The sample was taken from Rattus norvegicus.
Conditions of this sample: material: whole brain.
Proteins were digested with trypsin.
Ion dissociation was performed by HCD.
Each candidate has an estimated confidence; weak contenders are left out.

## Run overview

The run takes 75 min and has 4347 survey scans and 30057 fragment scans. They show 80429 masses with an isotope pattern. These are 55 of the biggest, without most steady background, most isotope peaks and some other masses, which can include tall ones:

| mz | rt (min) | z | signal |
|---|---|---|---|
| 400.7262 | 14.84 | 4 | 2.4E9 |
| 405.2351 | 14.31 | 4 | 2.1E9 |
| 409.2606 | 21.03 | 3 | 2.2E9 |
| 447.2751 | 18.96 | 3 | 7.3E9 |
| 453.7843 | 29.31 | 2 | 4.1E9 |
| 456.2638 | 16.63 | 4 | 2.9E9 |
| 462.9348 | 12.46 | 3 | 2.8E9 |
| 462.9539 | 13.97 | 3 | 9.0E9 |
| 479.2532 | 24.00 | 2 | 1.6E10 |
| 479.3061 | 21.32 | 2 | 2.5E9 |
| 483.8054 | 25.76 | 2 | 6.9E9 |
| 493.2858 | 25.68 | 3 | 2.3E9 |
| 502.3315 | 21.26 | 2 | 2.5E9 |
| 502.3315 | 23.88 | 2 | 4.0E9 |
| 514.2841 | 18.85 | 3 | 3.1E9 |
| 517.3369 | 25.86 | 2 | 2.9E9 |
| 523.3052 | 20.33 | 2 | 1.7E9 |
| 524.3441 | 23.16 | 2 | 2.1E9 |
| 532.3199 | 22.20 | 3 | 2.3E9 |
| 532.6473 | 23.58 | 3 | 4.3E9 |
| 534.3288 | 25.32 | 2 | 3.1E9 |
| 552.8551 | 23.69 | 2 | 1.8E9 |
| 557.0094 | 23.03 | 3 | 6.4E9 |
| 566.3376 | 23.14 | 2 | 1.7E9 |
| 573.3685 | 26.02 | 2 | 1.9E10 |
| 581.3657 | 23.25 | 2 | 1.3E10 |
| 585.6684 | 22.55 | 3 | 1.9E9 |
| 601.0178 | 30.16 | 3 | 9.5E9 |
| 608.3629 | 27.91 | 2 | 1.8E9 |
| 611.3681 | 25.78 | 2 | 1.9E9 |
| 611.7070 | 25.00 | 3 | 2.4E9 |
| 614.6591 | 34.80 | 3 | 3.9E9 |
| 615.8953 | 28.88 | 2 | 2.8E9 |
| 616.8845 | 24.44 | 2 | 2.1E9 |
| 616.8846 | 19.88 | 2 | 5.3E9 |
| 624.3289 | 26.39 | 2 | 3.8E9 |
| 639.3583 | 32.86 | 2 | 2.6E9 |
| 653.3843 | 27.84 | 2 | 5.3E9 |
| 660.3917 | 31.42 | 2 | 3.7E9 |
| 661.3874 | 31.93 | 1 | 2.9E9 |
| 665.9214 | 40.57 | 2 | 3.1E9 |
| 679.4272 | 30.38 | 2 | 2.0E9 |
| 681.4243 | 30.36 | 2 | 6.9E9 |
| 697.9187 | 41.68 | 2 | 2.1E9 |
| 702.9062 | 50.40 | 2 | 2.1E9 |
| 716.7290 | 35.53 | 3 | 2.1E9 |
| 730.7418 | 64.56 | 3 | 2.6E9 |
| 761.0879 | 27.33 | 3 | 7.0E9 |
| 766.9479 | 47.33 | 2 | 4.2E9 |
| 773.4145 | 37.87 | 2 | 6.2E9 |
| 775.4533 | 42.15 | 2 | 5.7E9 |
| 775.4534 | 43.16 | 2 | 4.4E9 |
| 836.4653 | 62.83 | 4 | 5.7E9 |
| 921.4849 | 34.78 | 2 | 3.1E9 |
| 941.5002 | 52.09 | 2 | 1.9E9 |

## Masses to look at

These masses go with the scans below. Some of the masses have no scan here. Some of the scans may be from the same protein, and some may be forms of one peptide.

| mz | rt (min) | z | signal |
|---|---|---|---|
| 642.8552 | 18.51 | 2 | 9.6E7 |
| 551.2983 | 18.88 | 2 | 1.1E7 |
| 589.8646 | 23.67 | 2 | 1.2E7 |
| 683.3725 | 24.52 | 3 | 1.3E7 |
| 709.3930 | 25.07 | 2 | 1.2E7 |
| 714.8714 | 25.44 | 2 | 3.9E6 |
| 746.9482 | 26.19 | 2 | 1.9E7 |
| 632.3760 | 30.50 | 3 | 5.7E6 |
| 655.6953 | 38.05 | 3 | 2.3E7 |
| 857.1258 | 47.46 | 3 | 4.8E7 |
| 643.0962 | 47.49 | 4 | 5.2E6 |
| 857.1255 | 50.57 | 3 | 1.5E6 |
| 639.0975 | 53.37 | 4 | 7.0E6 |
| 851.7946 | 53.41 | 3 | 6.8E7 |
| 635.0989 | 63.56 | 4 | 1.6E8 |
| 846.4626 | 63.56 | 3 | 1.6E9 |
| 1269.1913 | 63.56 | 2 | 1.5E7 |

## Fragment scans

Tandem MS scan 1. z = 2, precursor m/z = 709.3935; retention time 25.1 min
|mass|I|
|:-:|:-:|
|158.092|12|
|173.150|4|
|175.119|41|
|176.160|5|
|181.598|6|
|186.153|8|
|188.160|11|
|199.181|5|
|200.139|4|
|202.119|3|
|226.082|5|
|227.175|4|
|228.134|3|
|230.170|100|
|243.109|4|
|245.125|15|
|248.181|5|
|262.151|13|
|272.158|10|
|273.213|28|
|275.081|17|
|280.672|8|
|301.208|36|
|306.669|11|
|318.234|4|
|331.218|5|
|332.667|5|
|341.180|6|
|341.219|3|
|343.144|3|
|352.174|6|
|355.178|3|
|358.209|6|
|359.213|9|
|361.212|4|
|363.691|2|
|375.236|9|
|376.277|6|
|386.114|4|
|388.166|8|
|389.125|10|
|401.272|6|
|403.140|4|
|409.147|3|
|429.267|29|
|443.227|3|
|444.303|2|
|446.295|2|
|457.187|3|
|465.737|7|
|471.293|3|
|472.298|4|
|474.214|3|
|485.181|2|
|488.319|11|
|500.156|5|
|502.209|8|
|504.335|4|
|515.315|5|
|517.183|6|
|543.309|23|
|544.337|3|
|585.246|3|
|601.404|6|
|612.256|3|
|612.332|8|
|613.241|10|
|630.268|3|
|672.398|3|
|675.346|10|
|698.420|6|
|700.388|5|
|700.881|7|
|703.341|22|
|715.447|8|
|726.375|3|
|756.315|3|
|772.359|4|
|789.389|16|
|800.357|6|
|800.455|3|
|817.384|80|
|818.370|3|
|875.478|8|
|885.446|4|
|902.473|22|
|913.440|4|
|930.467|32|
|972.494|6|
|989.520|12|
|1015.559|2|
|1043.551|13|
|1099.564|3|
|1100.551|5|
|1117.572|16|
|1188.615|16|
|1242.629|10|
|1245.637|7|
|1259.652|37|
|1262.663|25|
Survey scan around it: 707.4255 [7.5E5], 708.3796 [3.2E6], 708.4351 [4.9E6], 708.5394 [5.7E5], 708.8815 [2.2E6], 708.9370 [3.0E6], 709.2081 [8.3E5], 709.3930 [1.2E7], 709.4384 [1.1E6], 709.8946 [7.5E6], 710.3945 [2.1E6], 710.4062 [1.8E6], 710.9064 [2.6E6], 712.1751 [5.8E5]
Possible identities:
1) [TMT6plex]-AQNC[Carbamidomethyl]NILLSR 99%
From: Disheveled-associated activator of morphogenesis 1 (Daam1, A0A8I6GM04)
Assignments: 158.092: y(1)-NH3, 175.119: y(1), 199.181: int IL-CO, 200.139: int NI-CO, 227.175: int IL, 228.134: int NI, 230.170: cleaved tag, 243.109: int QN, 245.125: y(2)-NH3, 262.151: y(2), 273.213: a(1), 275.081: int NC[Carbamidomethyl], 301.208: b(1), 341.219: int NIL, 358.209: y(3)-NH3, 375.236: y(3), 388.166: int C[Carbamidomethyl]NI, 389.125: int NC[Carbamidomethyl]N, 401.272: a(2), 403.140: int QNC[Carbamidomethyl], 429.267: b(2), 471.293: y(4)-NH3, 488.319: y(4), 502.209: int NC[Carbamidomethyl]NI, 515.315: a(3), 517.183: int QNC[Carbamidomethyl]N, 543.309: b(3), 601.404: y(5), 675.346: a(4), 698.420: y(6)-NH3, 700.388: p-H2O++, 700.881: p-NH3++, 703.341: b(4), 715.447: y(6), 789.389: a(5), 800.357: b(5)-NH3, 817.384: b(5), 875.478: y(7), 902.473: a(6), 913.440: b(6)-NH3, 930.467: b(6), 972.494: y(8)-NH3, 989.520: y(8), 1015.559: a(7), 1043.551: b(7), 1099.564: y(9)-H2O, 1100.551: y(9)-NH3, 1117.572: y(9)

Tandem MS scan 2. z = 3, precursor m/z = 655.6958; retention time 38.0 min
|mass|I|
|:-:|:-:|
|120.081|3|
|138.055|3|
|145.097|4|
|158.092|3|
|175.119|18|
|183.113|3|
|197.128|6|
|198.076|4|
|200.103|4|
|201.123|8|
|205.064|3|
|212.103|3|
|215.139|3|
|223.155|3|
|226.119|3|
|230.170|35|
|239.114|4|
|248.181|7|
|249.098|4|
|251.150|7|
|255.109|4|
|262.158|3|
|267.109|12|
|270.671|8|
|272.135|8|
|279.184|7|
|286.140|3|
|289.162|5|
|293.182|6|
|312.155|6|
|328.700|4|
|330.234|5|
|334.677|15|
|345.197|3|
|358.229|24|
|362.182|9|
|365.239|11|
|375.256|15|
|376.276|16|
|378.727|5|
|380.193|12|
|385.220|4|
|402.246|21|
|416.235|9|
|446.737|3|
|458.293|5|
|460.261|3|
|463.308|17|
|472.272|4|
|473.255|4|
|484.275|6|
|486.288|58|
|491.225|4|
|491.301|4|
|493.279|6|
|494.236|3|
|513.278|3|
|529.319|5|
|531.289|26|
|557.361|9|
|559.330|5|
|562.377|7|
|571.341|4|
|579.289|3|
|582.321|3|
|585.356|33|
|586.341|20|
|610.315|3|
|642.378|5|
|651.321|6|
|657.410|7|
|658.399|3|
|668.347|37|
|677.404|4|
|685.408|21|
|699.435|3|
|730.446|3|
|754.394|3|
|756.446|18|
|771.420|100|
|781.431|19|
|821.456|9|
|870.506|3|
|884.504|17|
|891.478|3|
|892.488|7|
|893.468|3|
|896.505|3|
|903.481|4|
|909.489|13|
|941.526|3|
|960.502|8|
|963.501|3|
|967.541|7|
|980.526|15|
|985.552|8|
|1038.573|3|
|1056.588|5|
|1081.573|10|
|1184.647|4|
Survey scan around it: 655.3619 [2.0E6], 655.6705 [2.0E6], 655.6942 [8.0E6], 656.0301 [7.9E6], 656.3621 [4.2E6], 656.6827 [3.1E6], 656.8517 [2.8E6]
Possible identities:
1) [TMT6plex]-QQVADLTAQLHELNR 99%
From: Disheveled-associated activator of morphogenesis 1 (Daam1, A0A8I6GM04)
Assignments: 158.092: y(1)-NH3, 175.119: y(1), 197.128: int LT-H2O, 200.103: int AQ, 215.139: int LT, 223.155: int LH-CO, 230.170: cleaved tag, 239.114: int HE-CO, 249.098: int HE-H2O, 251.150: int LH, 267.109: int HE, 272.135: y(2)-NH3, 286.140: int VAD, 289.162: y(2), 330.234: a(1), 334.677: y(5)++, 358.229: b(1), 362.182: int LHE-H2O, 380.193: int LHE, 385.220: y(3)-NH3, 402.246: y(3), 446.737: y(7)-NH3++, 458.293: a(2), 486.288: b(2), 493.279: int LHEL, 494.236: int HELN, 513.278: y(4)-H2O, 531.289: y(4), 557.361: a(3), 585.356: b(3), 651.321: y(5)-NH3, 668.347: y(5), 754.394: b(5)-NH3, 771.420: b(5), 781.431: y(6), 884.504: b(6), 891.478: y(7)-H2O, 909.489: y(7), 963.501: y(8)-NH3, 967.541: b(7)-H2O, 980.526: y(8), 985.552: b(7), 1038.573: b(8)-H2O, 1056.588: b(8), 1081.573: y(9), 1184.647: b(9)
Likely co-fragmented peptide: [TMT6plex]-ADIGVAM[Oxidation]GIAGSDVSK[TMT6plex], 3+, precursor 655.70. Ions: 376.276: y(1), 416.235: b(2), 463.308: y(2), 529.319: b(3), 562.377: y(3), 586.341: b(4), 677.404: y(4), 685.408: b(5), 756.446: b(6), 821.456: y(6), 892.488: y(7), 903.481: b(7), 960.502: b(8)

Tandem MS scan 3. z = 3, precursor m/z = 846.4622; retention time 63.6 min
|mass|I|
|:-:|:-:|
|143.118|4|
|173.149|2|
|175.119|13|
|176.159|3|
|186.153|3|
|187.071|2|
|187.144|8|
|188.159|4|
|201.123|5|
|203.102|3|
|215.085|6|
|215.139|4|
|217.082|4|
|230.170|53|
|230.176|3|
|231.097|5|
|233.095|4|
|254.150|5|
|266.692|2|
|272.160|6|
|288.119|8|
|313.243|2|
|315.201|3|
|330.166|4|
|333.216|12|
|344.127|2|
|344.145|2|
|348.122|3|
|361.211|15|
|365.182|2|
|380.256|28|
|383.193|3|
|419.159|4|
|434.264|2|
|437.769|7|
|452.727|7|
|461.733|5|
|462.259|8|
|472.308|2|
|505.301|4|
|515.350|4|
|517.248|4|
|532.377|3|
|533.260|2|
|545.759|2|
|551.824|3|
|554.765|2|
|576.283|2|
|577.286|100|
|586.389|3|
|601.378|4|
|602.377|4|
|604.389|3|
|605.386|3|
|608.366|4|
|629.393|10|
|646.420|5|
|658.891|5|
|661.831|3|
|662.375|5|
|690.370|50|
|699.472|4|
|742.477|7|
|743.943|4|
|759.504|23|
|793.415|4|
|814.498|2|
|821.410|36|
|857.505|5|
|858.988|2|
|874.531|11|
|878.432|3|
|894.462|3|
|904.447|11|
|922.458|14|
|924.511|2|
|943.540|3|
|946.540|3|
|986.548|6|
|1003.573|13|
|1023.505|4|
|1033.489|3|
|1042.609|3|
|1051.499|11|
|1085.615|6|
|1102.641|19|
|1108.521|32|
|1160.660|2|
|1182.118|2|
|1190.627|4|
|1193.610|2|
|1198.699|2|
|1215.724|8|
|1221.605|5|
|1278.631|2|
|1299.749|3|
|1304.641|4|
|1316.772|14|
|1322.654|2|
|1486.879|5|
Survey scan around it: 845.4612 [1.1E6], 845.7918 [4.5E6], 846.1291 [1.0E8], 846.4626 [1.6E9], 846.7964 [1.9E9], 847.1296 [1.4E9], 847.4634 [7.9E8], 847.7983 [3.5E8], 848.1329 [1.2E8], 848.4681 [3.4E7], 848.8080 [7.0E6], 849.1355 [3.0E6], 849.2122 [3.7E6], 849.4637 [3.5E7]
Possible identities:
1) [TMT6plex]-MTDIMTEGITIVEDINK[TMT6plex]R 99%
From: Syntaxin-binding protein 1 (Stxbp1, P61765)
Assignments: 175.119: y(1), 187.071: int EG, 187.144: int IT-CO, 203.102: int TE-CO, 215.085: int MT-H2O, 215.139: int IT, 217.082: int TD, 230.170: cleaved tag, 231.097: int TE, 233.095: int MT, 254.150: int GIT-H2O, 266.692: y(2)++, 272.160: int GIT, 288.119: int TEG, 315.201: y(3)-NH3++, 330.166: int TDI, 333.216: a(1), 344.145: int VED, 361.211: b(1), 380.256: y(4)++, 419.159: int MTEG, 434.264: a(2), 437.769: y(5)++, 462.259: b(2), 472.308: int NK[TMT6plex], 515.350: y(2)-NH3, 532.377: y(2), 551.824: y(7)++, 577.286: b(3), 608.366: y(8)++, 629.393: y(3)-NH3, 646.420: y(3), 658.891: y(9)++, 662.375: a(4), 690.370: b(4), 742.477: y(4)-NH3, 743.943: y(11)++, 759.504: y(4), 793.415: a(5), 821.410: b(5), 857.505: y(5)-NH3, 858.988: y(13)++, 874.531: y(5), 894.462: a(6), 904.447: b(6)-H2O, 922.458: b(6), 924.511: y(14)++, 986.548: y(6)-NH3, 1003.573: y(6), 1023.505: a(7), 1033.489: b(7)-H2O, 1051.499: b(7), 1085.615: y(7)-NH3, 1102.641: y(7), 1108.521: b(8), 1193.610: a(9), 1198.699: y(8)-NH3, 1215.724: y(8), 1221.605: b(9), 1299.749: y(9)-NH3, 1304.641: b(10)-H2O, 1316.772: y(9), 1322.654: b(10), 1486.879: y(11)

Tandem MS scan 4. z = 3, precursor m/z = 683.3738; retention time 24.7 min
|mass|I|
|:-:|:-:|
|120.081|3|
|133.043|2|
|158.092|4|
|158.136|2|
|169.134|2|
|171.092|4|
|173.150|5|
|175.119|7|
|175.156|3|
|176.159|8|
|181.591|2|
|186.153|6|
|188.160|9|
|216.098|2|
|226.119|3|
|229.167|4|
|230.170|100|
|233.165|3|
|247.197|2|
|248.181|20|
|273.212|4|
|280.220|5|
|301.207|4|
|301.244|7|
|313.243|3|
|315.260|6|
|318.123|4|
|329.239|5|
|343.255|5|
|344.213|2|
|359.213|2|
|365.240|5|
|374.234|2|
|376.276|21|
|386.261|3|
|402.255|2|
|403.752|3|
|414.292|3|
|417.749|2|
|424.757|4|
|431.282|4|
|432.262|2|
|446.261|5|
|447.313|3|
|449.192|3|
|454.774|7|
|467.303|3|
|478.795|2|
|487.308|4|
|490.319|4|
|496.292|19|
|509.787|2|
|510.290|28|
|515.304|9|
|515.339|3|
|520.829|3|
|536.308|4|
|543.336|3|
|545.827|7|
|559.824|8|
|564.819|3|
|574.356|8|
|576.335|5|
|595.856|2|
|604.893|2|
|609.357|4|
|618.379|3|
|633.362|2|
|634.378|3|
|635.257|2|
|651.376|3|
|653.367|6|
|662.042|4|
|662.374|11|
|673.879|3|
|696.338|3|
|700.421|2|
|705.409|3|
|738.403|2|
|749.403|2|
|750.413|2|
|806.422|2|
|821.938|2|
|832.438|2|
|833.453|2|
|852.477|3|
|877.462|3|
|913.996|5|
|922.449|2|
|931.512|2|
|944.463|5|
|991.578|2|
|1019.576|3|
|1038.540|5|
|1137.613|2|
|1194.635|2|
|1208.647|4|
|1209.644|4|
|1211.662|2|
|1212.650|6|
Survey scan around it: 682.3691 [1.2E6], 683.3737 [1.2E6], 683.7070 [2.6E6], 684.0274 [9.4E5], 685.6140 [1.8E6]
Possible identities:
1) [TMT6plex]-IAEM[Oxidation]GK[TMT6plex]PVLGENC[Carbamidomethyl]R 90%
From: Sodium/calcium exchanger 2 (Slc8a2, P48768)
Assignments: 133.043: immonium C(cam), 158.092: y(1)-NH3, 175.119: y(1), 230.170: cleaved tag, 315.260: a(1), 318.123: y(2)-NH3, 343.255: b(1), 414.292: b(2), 449.192: y(3), 515.339: a(3), 543.336: b(3), 635.257: y(5), 662.042: p-CH4SO+++, 944.463: y(8)
Likely co-fragmented peptide: [TMT6plex]-VGEFSGANK[TMT6plex], 2+, precursor 683.89. Ions: 376.276: y(1), 386.261: b(2), 490.319: y(2), 515.304: b(3), 618.379: y(4), 662.374: b(4), 705.409: y(5), 749.403: b(5), 806.422: b(6), 852.477: y(6), 877.462: b(7), 1038.540: y(8)

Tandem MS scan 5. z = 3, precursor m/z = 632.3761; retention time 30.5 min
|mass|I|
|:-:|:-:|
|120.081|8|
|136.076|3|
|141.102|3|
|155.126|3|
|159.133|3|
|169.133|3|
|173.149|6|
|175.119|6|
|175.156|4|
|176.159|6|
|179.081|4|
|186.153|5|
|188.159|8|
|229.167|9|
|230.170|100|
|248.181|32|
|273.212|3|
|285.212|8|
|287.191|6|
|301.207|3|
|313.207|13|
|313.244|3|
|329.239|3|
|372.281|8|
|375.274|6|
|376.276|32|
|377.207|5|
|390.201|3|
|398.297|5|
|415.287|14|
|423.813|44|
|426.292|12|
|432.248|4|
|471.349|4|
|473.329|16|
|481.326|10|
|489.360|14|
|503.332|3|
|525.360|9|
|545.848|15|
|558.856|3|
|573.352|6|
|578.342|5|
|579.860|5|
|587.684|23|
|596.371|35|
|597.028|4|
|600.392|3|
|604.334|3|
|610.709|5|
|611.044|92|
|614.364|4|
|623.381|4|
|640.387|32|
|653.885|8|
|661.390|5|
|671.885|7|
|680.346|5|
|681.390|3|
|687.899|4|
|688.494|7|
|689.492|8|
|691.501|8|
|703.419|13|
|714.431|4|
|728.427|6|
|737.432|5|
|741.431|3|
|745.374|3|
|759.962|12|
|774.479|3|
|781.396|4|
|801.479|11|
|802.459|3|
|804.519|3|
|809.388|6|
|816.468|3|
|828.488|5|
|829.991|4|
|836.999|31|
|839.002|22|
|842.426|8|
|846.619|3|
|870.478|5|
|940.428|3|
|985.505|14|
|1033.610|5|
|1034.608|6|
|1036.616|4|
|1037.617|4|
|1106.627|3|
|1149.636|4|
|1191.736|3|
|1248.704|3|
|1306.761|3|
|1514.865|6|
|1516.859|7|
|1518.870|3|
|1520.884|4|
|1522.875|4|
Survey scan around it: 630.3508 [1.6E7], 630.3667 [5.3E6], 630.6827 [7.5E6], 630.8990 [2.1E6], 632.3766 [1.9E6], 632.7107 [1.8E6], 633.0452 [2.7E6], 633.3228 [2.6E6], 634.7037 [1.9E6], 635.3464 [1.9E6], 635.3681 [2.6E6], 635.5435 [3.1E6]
Possible identities:
1) [TMT6plex]-M[Oxidation]LVDTEDK[TMT6plex]LK[TMT6plex] 99%
From: CAP-Gly domain-containing linker protein 1 (Clip1, Q9JK25)
Assignments: 230.170: cleaved tag, 376.276: y(1), 377.207: b(1), 423.813: y(3)++, 426.292: b(2)-CH4SO, 471.349: y(2)-H2O, 481.326: y(4)++, 489.360: y(2), 525.360: b(3)-CH4SO, 545.848: y(5)++, 596.371: y(6)++, 611.044: p-CH4SO+++, 640.387: b(4)-CH4SO, 653.885: y(7)++, 703.419: y(8)++, 741.431: b(5)-CH4SO, 759.962: y(9)++, 846.619: y(3), 870.478: b(6)-CH4SO, 985.505: b(7)-CH4SO, 1191.736: y(6), 1306.761: y(7)

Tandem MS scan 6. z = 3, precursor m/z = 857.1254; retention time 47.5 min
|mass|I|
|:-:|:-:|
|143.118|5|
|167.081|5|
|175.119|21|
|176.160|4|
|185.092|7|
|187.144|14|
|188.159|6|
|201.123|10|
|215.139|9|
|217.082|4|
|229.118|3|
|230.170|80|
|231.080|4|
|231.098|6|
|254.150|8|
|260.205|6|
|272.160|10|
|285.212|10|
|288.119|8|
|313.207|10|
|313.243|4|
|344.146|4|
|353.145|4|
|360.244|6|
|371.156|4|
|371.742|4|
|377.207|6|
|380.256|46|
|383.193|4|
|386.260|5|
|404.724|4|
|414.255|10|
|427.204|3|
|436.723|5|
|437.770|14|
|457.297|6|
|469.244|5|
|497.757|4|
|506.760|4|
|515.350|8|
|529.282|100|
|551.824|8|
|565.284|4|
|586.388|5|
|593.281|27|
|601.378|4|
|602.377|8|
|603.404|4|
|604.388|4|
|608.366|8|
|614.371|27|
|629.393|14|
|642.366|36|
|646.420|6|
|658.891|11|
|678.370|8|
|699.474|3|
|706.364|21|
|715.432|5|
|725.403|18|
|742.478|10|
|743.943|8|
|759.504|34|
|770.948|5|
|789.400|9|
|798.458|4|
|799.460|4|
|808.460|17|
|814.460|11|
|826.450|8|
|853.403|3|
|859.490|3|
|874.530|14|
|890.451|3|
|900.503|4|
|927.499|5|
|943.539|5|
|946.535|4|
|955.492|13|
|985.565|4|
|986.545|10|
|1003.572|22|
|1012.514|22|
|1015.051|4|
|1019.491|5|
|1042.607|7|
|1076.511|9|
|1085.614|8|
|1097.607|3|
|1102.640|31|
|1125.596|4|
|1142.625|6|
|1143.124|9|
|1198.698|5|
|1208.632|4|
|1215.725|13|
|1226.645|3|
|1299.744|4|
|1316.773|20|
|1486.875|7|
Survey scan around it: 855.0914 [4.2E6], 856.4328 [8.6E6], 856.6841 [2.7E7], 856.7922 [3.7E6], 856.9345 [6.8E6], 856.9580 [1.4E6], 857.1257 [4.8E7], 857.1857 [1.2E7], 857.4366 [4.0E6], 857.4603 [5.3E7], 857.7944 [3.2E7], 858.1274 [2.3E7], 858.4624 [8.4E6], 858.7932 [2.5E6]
Against scan 3, this peptide measures about 31.99 Da heavier. Recurring here: scan 3's y(7), y(7)++, y(8), y(8)++, y(9), y(9)++, y(11) and y(11)++. Shifted by that mass: that scan's b(5) to 853.403.
Possible identities:
1) [TMT6plex]-M[Oxidation]TDIM[Oxidation]TEGITIVEDINK[TMT6plex]R 99%
From: Syntaxin-binding protein 1 (Stxbp1, P61765)
Assignments: 175.119: y(1), 230.170: cleaved tag, 254.150: int GIT-H2O, 272.160: int GIT, 288.119: int TEG, 344.146: int VED, 371.742: y(4)-NH3++, 377.207: b(1), 380.256: y(4)++, 414.255: b(2)-CH4SO, 437.770: y(5)++, 515.350: y(2)-NH3, 529.282: b(3)-CH4SO, 551.824: y(7)++, 565.284: a(3), 593.281: b(3), 608.366: y(8)++, 629.393: y(3)-NH3, 642.366: b(4)-CH4SO, 646.420: y(3), 658.891: y(9)++, 678.370: a(4), 706.364: b(4), 715.432: y(10)++, 742.478: y(4)-NH3, 743.943: y(11)++, 759.504: y(4), 789.400: b(5)-CH4SO, 799.460: y(12)-H2O++, 808.460: y(12)++, 853.403: b(5), 874.530: y(5), 890.451: b(6)-CH4SO, 985.565: y(6)-H2O, 986.545: y(6)-NH3, 1003.572: y(6), 1019.491: b(7)-CH4SO, 1076.511: b(8)-CH4SO, 1085.614: y(7)-NH3, 1102.640: y(7), 1198.698: y(8)-NH3, 1215.725: y(8), 1299.744: y(9)-NH3, 1316.773: y(9), 1486.875: y(11)

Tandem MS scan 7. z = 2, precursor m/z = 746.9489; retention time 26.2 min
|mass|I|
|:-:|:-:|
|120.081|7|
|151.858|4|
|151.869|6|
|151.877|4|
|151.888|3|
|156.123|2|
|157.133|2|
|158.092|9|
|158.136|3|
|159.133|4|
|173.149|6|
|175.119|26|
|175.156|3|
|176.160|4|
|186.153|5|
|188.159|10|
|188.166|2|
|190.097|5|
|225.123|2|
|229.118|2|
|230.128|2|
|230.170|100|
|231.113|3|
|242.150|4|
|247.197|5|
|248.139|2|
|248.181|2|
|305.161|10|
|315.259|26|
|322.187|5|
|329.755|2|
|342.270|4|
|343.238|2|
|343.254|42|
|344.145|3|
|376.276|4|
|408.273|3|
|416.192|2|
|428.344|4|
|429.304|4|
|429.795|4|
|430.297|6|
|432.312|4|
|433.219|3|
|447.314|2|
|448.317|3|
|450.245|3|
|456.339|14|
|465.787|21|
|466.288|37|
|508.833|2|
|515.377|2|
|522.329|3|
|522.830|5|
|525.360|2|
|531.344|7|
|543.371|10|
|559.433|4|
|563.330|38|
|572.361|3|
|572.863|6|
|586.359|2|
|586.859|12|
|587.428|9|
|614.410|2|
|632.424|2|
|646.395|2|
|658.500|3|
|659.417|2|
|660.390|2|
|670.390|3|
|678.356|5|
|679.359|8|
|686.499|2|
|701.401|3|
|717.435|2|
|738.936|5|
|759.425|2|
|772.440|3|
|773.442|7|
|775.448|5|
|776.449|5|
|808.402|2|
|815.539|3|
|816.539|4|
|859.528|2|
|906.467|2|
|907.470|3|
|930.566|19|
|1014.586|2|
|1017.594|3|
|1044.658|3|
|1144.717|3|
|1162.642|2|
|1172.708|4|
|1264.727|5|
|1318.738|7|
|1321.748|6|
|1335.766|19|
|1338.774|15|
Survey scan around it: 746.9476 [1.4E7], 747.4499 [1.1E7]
Possible identities:
1) [TMT6plex]-K[TMT6plex]VEDLQFR 99%
From: CAP-Gly domain-containing linker protein 1 (Clip1, Q9JK25) (or a close relative)
Assignments: 120.081: immonium F, 158.092: y(1)-NH3, 175.119: y(1), 230.170: cleaved tag, 305.161: y(2)-NH3, 322.187: y(2), 344.145: int VED, 433.219: y(3)-NH3, 450.245: y(3), 465.787: b(4)++, 522.329: b(5)++, 559.433: a(1), 563.330: y(4), 586.359: b(6)++, 587.428: b(1), 658.500: a(2), 678.356: y(5), 686.499: b(2), 815.539: b(3), 906.467: y(7), 907.470: y(7) M+1, 930.566: b(4)

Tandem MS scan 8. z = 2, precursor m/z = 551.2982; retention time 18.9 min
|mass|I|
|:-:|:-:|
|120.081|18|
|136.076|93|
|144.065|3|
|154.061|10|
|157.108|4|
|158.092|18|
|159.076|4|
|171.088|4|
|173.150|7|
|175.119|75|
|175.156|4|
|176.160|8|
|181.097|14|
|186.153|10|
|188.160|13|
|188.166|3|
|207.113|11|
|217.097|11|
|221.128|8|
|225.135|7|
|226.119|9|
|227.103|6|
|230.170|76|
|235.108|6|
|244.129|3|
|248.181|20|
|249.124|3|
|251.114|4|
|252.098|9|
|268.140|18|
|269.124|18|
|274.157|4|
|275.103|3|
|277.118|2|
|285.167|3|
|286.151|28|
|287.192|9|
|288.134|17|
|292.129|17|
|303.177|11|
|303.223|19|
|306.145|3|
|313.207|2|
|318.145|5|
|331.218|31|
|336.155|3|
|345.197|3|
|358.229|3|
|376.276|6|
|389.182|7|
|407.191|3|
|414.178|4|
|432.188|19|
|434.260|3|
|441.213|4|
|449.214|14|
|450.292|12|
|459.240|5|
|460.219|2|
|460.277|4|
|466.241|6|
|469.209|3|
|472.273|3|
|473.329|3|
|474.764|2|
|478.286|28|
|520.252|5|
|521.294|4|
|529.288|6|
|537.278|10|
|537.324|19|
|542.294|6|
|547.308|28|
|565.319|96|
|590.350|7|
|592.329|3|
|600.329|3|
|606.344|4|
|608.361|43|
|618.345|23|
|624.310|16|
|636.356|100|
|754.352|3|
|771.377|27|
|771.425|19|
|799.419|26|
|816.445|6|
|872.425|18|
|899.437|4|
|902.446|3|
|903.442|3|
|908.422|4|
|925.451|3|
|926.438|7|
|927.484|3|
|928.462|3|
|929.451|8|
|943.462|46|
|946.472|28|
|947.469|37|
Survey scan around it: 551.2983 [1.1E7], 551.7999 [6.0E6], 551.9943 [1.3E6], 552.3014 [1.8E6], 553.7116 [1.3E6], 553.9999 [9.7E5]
Possible identities:
1) [TMT6plex]-TFSAYQR 99%
From: Disheveled-associated activator of morphogenesis 1 (Daam1, A0A8I6GM04)
Assignments: 120.081: immonium F, 136.076: immonium Y, 157.108: y(1)-H2O, 158.092: y(1)-NH3, 159.076: int SA, 175.119: y(1), 207.113: int FS-CO, 217.097: int FS-H2O, 230.170: cleaved tag, 235.108: int FS, 285.167: y(2)-H2O, 286.151: y(2)-NH3, 288.134: int FSA-H2O, 292.129: int YQ, 303.177: y(2), 303.223: a(1), 306.145: int FSA, 331.218: b(1), 449.214: y(3)-NH3, 450.292: a(2), 460.277: b(2)-H2O, 466.241: y(3), 469.209: int FSAY, 478.286: b(2), 520.252: y(4)-NH3, 537.278: y(4), 537.324: a(3), 542.294: p-H2O++, 547.308: b(3)-H2O, 565.319: b(3), 608.361: a(4), 618.345: b(4)-H2O, 624.310: y(5), 636.356: b(4), 754.352: y(6)-NH3, 771.377: y(6), 771.425: a(5), 799.419: b(5), 927.484: b(6)

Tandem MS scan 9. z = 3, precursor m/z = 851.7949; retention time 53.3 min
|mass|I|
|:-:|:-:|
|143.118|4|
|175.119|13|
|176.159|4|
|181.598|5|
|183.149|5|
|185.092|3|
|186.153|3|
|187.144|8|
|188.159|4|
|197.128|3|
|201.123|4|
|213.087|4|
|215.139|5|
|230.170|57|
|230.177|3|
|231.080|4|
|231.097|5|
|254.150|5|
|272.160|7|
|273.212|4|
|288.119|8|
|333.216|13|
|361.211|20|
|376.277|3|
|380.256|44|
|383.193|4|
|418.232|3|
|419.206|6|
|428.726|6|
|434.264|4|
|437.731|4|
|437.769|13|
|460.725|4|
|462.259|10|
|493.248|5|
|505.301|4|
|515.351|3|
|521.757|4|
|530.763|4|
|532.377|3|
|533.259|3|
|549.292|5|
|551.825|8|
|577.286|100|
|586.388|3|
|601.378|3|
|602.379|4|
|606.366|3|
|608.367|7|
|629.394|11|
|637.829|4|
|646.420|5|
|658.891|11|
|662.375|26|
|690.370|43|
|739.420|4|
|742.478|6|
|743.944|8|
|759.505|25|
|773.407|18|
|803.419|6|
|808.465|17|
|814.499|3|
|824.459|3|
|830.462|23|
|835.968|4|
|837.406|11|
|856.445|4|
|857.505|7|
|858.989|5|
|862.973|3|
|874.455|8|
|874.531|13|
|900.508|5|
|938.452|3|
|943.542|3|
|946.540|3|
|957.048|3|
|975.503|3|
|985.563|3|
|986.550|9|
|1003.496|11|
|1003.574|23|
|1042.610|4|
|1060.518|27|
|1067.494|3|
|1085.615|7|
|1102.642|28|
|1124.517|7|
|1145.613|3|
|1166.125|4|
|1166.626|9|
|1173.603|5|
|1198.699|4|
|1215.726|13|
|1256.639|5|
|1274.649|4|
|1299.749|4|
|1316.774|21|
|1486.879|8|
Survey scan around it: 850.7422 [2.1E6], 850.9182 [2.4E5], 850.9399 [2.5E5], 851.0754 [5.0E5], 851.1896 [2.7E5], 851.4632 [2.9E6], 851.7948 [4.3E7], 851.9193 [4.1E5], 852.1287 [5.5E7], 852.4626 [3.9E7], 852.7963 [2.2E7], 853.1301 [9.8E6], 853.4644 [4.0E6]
Relative to scan 6, this peptide measures about 15.99 Da lighter. Recurring here: scan 6's y(7)++, y(8), y(8)++, y(9), y(9)++, y(11), y(11)++ and y(12)++. Moved by the same mass: scan 6's b(1) to 361.211, b(3) to 577.286, b(4) to 690.370, b(5) to 837.406.
Possible identities:
1) [TMT6plex]-MTDIM[Oxidation]TEGITIVEDINK[TMT6plex]R 99%
From: Syntaxin-binding protein 1 (Stxbp1, P61765)
Assignments: 175.119: y(1), 187.144: int IT-CO, 197.128: int IT-H2O, 213.087: int TE-H2O, 215.139: int IT, 230.170: cleaved tag, 231.097: int TE, 254.150: int GIT-H2O, 272.160: int GIT, 288.119: int TEG, 333.216: a(1), 361.211: b(1), 380.256: y(4)++, 434.264: a(2), 437.769: y(5)++, 462.259: b(2), 515.351: y(2)-NH3, 532.377: y(2), 549.292: a(3), 551.825: y(7)++, 577.286: b(3), 608.367: y(8)++, 629.394: y(3)-NH3, 646.420: y(3), 658.891: y(9)++, 662.375: a(4), 690.370: b(4), 742.478: y(4)-NH3, 743.944: y(11)++, 759.505: y(4), 773.407: b(5)-CH4SO, 808.465: y(12)++, 830.462: p-CH4SO+++, 837.406: b(5), 857.505: y(5)-NH3, 858.989: y(13)++, 874.455: b(6)-CH4SO, 874.531: y(5), 938.452: b(6), 985.563: y(6)-H2O, 986.550: y(6)-NH3, 1003.496: b(7)-CH4SO, 1003.574: y(6), 1060.518: b(8)-CH4SO, 1067.494: b(7), 1085.615: y(7)-NH3, 1102.642: y(7), 1124.517: b(8), 1173.603: b(9)-CH4SO, 1198.699: y(8)-NH3, 1215.726: y(8), 1274.649: b(10)-CH4SO, 1299.749: y(9)-NH3, 1316.774: y(9), 1486.879: y(11)

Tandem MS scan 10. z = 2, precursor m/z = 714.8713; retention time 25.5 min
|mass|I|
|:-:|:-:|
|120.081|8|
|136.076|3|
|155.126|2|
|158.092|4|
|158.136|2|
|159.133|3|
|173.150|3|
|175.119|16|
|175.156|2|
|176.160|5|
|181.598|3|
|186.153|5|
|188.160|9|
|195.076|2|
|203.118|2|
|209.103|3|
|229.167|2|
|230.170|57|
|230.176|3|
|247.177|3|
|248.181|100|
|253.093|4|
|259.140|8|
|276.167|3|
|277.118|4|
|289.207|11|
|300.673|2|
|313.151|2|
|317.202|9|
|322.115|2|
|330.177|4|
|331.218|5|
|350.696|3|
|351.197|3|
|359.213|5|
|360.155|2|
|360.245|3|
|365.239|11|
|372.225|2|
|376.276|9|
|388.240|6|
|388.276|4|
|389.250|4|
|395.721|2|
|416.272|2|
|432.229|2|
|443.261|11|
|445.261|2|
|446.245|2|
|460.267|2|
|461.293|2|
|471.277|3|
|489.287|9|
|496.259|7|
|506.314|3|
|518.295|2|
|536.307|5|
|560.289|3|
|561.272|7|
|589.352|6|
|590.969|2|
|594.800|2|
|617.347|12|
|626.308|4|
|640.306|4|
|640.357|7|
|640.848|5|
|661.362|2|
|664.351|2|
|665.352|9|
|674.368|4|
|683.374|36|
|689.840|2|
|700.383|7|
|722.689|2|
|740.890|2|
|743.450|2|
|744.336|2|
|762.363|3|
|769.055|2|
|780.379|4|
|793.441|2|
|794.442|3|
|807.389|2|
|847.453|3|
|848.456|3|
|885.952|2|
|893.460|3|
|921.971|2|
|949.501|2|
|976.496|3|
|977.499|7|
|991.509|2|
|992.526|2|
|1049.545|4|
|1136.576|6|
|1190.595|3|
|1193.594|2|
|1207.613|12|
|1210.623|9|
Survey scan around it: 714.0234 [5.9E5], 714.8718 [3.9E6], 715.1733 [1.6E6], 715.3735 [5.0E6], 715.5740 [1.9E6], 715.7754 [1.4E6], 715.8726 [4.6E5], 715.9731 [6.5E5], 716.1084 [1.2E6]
Possible identities:
1) [TMT6plex]-SATQM[Oxidation]FELTR 99%
From: Disheveled-associated activator of morphogenesis 1 (Daam1, A0A8I6GM04)
Assignments: 120.081: immonium F, 158.092: y(1)-NH3, 175.119: y(1), 230.170: cleaved tag, 259.140: y(2)-NH3, 276.167: y(2), 289.207: a(1), 317.202: b(1), 360.245: a(2), 372.225: y(3)-NH3, 388.240: b(2), 389.250: y(3), 461.293: a(3), 471.277: b(3)-H2O, 489.287: b(3), 518.295: y(4), 589.352: a(4), 617.347: b(4), 700.383: b(5)-CH4SO, 847.453: b(6)-CH4SO, 976.496: b(7)-CH4SO, 977.499: y(8)-CH4SO

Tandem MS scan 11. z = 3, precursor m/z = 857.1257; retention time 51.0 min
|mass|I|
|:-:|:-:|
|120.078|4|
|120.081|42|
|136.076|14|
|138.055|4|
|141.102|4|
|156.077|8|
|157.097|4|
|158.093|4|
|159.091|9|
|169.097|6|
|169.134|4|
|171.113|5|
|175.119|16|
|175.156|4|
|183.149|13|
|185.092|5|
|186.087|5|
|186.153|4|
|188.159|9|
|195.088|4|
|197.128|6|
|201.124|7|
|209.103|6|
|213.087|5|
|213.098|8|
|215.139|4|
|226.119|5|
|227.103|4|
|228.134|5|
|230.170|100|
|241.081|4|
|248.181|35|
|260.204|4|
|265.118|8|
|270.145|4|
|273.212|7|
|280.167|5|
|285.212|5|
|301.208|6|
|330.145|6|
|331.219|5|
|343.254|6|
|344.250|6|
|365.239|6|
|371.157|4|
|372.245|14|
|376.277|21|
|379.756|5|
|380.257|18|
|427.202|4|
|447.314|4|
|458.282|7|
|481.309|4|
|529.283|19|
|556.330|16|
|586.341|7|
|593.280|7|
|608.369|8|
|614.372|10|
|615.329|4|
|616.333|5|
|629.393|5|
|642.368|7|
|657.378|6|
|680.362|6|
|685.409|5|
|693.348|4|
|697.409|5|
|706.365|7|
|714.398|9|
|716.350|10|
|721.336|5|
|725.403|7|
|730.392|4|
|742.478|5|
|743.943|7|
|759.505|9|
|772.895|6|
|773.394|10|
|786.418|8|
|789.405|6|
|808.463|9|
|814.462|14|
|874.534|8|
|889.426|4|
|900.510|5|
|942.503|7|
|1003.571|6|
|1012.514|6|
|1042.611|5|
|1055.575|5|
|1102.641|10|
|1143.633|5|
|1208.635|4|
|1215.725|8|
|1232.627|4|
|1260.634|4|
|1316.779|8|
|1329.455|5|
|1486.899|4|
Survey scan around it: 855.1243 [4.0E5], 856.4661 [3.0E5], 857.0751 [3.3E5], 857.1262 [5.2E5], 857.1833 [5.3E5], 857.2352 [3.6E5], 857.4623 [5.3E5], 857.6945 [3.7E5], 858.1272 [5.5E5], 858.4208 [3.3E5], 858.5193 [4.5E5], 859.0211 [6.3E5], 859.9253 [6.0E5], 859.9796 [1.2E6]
Same precursor as scan 6, but 4 min later. Recurring here: that scan's y(5), y(6), y(7), y(8), y(8)++, y(9), y(11)++ and y(12)++.
Possible identities:
1) [TMT6plex]-M[Oxidation]TDIM[Oxidation]TEGITIVEDINK[TMT6plex]R 99%
From: Syntaxin-binding protein 1 (Stxbp1, P61765)
Assignments: 158.093: y(1)-NH3, 175.119: y(1), 230.170: cleaved tag, 380.257: y(4)++, 529.283: b(3)-CH4SO, 593.280: b(3), 608.369: y(8)++, 629.393: y(3)-NH3, 642.368: b(4)-CH4SO, 706.365: b(4), 742.478: y(4)-NH3, 743.943: y(11)++, 759.505: y(4), 789.405: b(5)-CH4SO, 808.463: y(12)++, 874.534: y(5), 1003.571: y(6), 1102.641: y(7), 1215.725: y(8), 1316.779: y(9)

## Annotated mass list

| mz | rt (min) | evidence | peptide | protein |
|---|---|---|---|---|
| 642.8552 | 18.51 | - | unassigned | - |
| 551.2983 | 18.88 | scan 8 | [TMT6plex]-TFSAYQR | Daam1 |
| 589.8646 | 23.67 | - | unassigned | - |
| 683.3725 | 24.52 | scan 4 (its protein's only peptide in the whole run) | [TMT6plex]-IAEM[Oxidation]GK[TMT6plex]PVLGENC[Carbamidomethyl]R | Slc8a2 (rests on one peptide) |
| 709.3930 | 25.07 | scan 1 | [TMT6plex]-AQNC[Carbamidomethyl]NILLSR | Daam1 |
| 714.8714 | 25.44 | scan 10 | [TMT6plex]-SATQM[Oxidation]FELTR | Daam1 |
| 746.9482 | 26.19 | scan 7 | [TMT6plex]-K[TMT6plex]VEDLQFR | Clip1 (or a close relative) |
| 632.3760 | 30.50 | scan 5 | [TMT6plex]-M[Oxidation]LVDTEDK[TMT6plex]LK[TMT6plex] | Clip1 |
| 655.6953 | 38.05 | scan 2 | [TMT6plex]-QQVADLTAQLHELNR | Daam1 |
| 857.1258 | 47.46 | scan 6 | [TMT6plex]-M[Oxidation]TDIM[Oxidation]TEGITIVEDINK[TMT6plex]R | Stxbp1 |
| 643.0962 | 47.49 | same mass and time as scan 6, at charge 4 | [TMT6plex]-M[Oxidation]TDIM[Oxidation]TEGITIVEDINK[TMT6plex]R | Stxbp1 |
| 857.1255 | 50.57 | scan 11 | [TMT6plex]-M[Oxidation]TDIM[Oxidation]TEGITIVEDINK[TMT6plex]R | Stxbp1 |
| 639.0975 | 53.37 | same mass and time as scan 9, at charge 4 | [TMT6plex]-MTDIM[Oxidation]TEGITIVEDINK[TMT6plex]R | Stxbp1 |
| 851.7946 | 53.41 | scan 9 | [TMT6plex]-MTDIM[Oxidation]TEGITIVEDINK[TMT6plex]R | Stxbp1 |
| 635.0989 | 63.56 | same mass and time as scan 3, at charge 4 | [TMT6plex]-MTDIMTEGITIVEDINK[TMT6plex]R | Stxbp1 |
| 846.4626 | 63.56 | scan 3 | [TMT6plex]-MTDIMTEGITIVEDINK[TMT6plex]R | Stxbp1 |
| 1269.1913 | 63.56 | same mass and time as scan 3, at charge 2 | [TMT6plex]-MTDIMTEGITIVEDINK[TMT6plex]R | Stxbp1 |

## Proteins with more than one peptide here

- Scans 1, 2, 8 and 10: 4 peptides of Disheveled-associated activator of morphogenesis 1 (Daam1, A0A8I6GM04). These scans cover residues 359-368, 506-520, 648-654 and 693-702 of its 1078 residues.
- Scans 5 and 7: 2 peptides of CAP-Gly domain-containing linker protein 1 (Clip1, Q9JK25). These scans cover residues 436-443 and 923-932 of its 1320 residues. 1 of the peptides could also come from a close relative.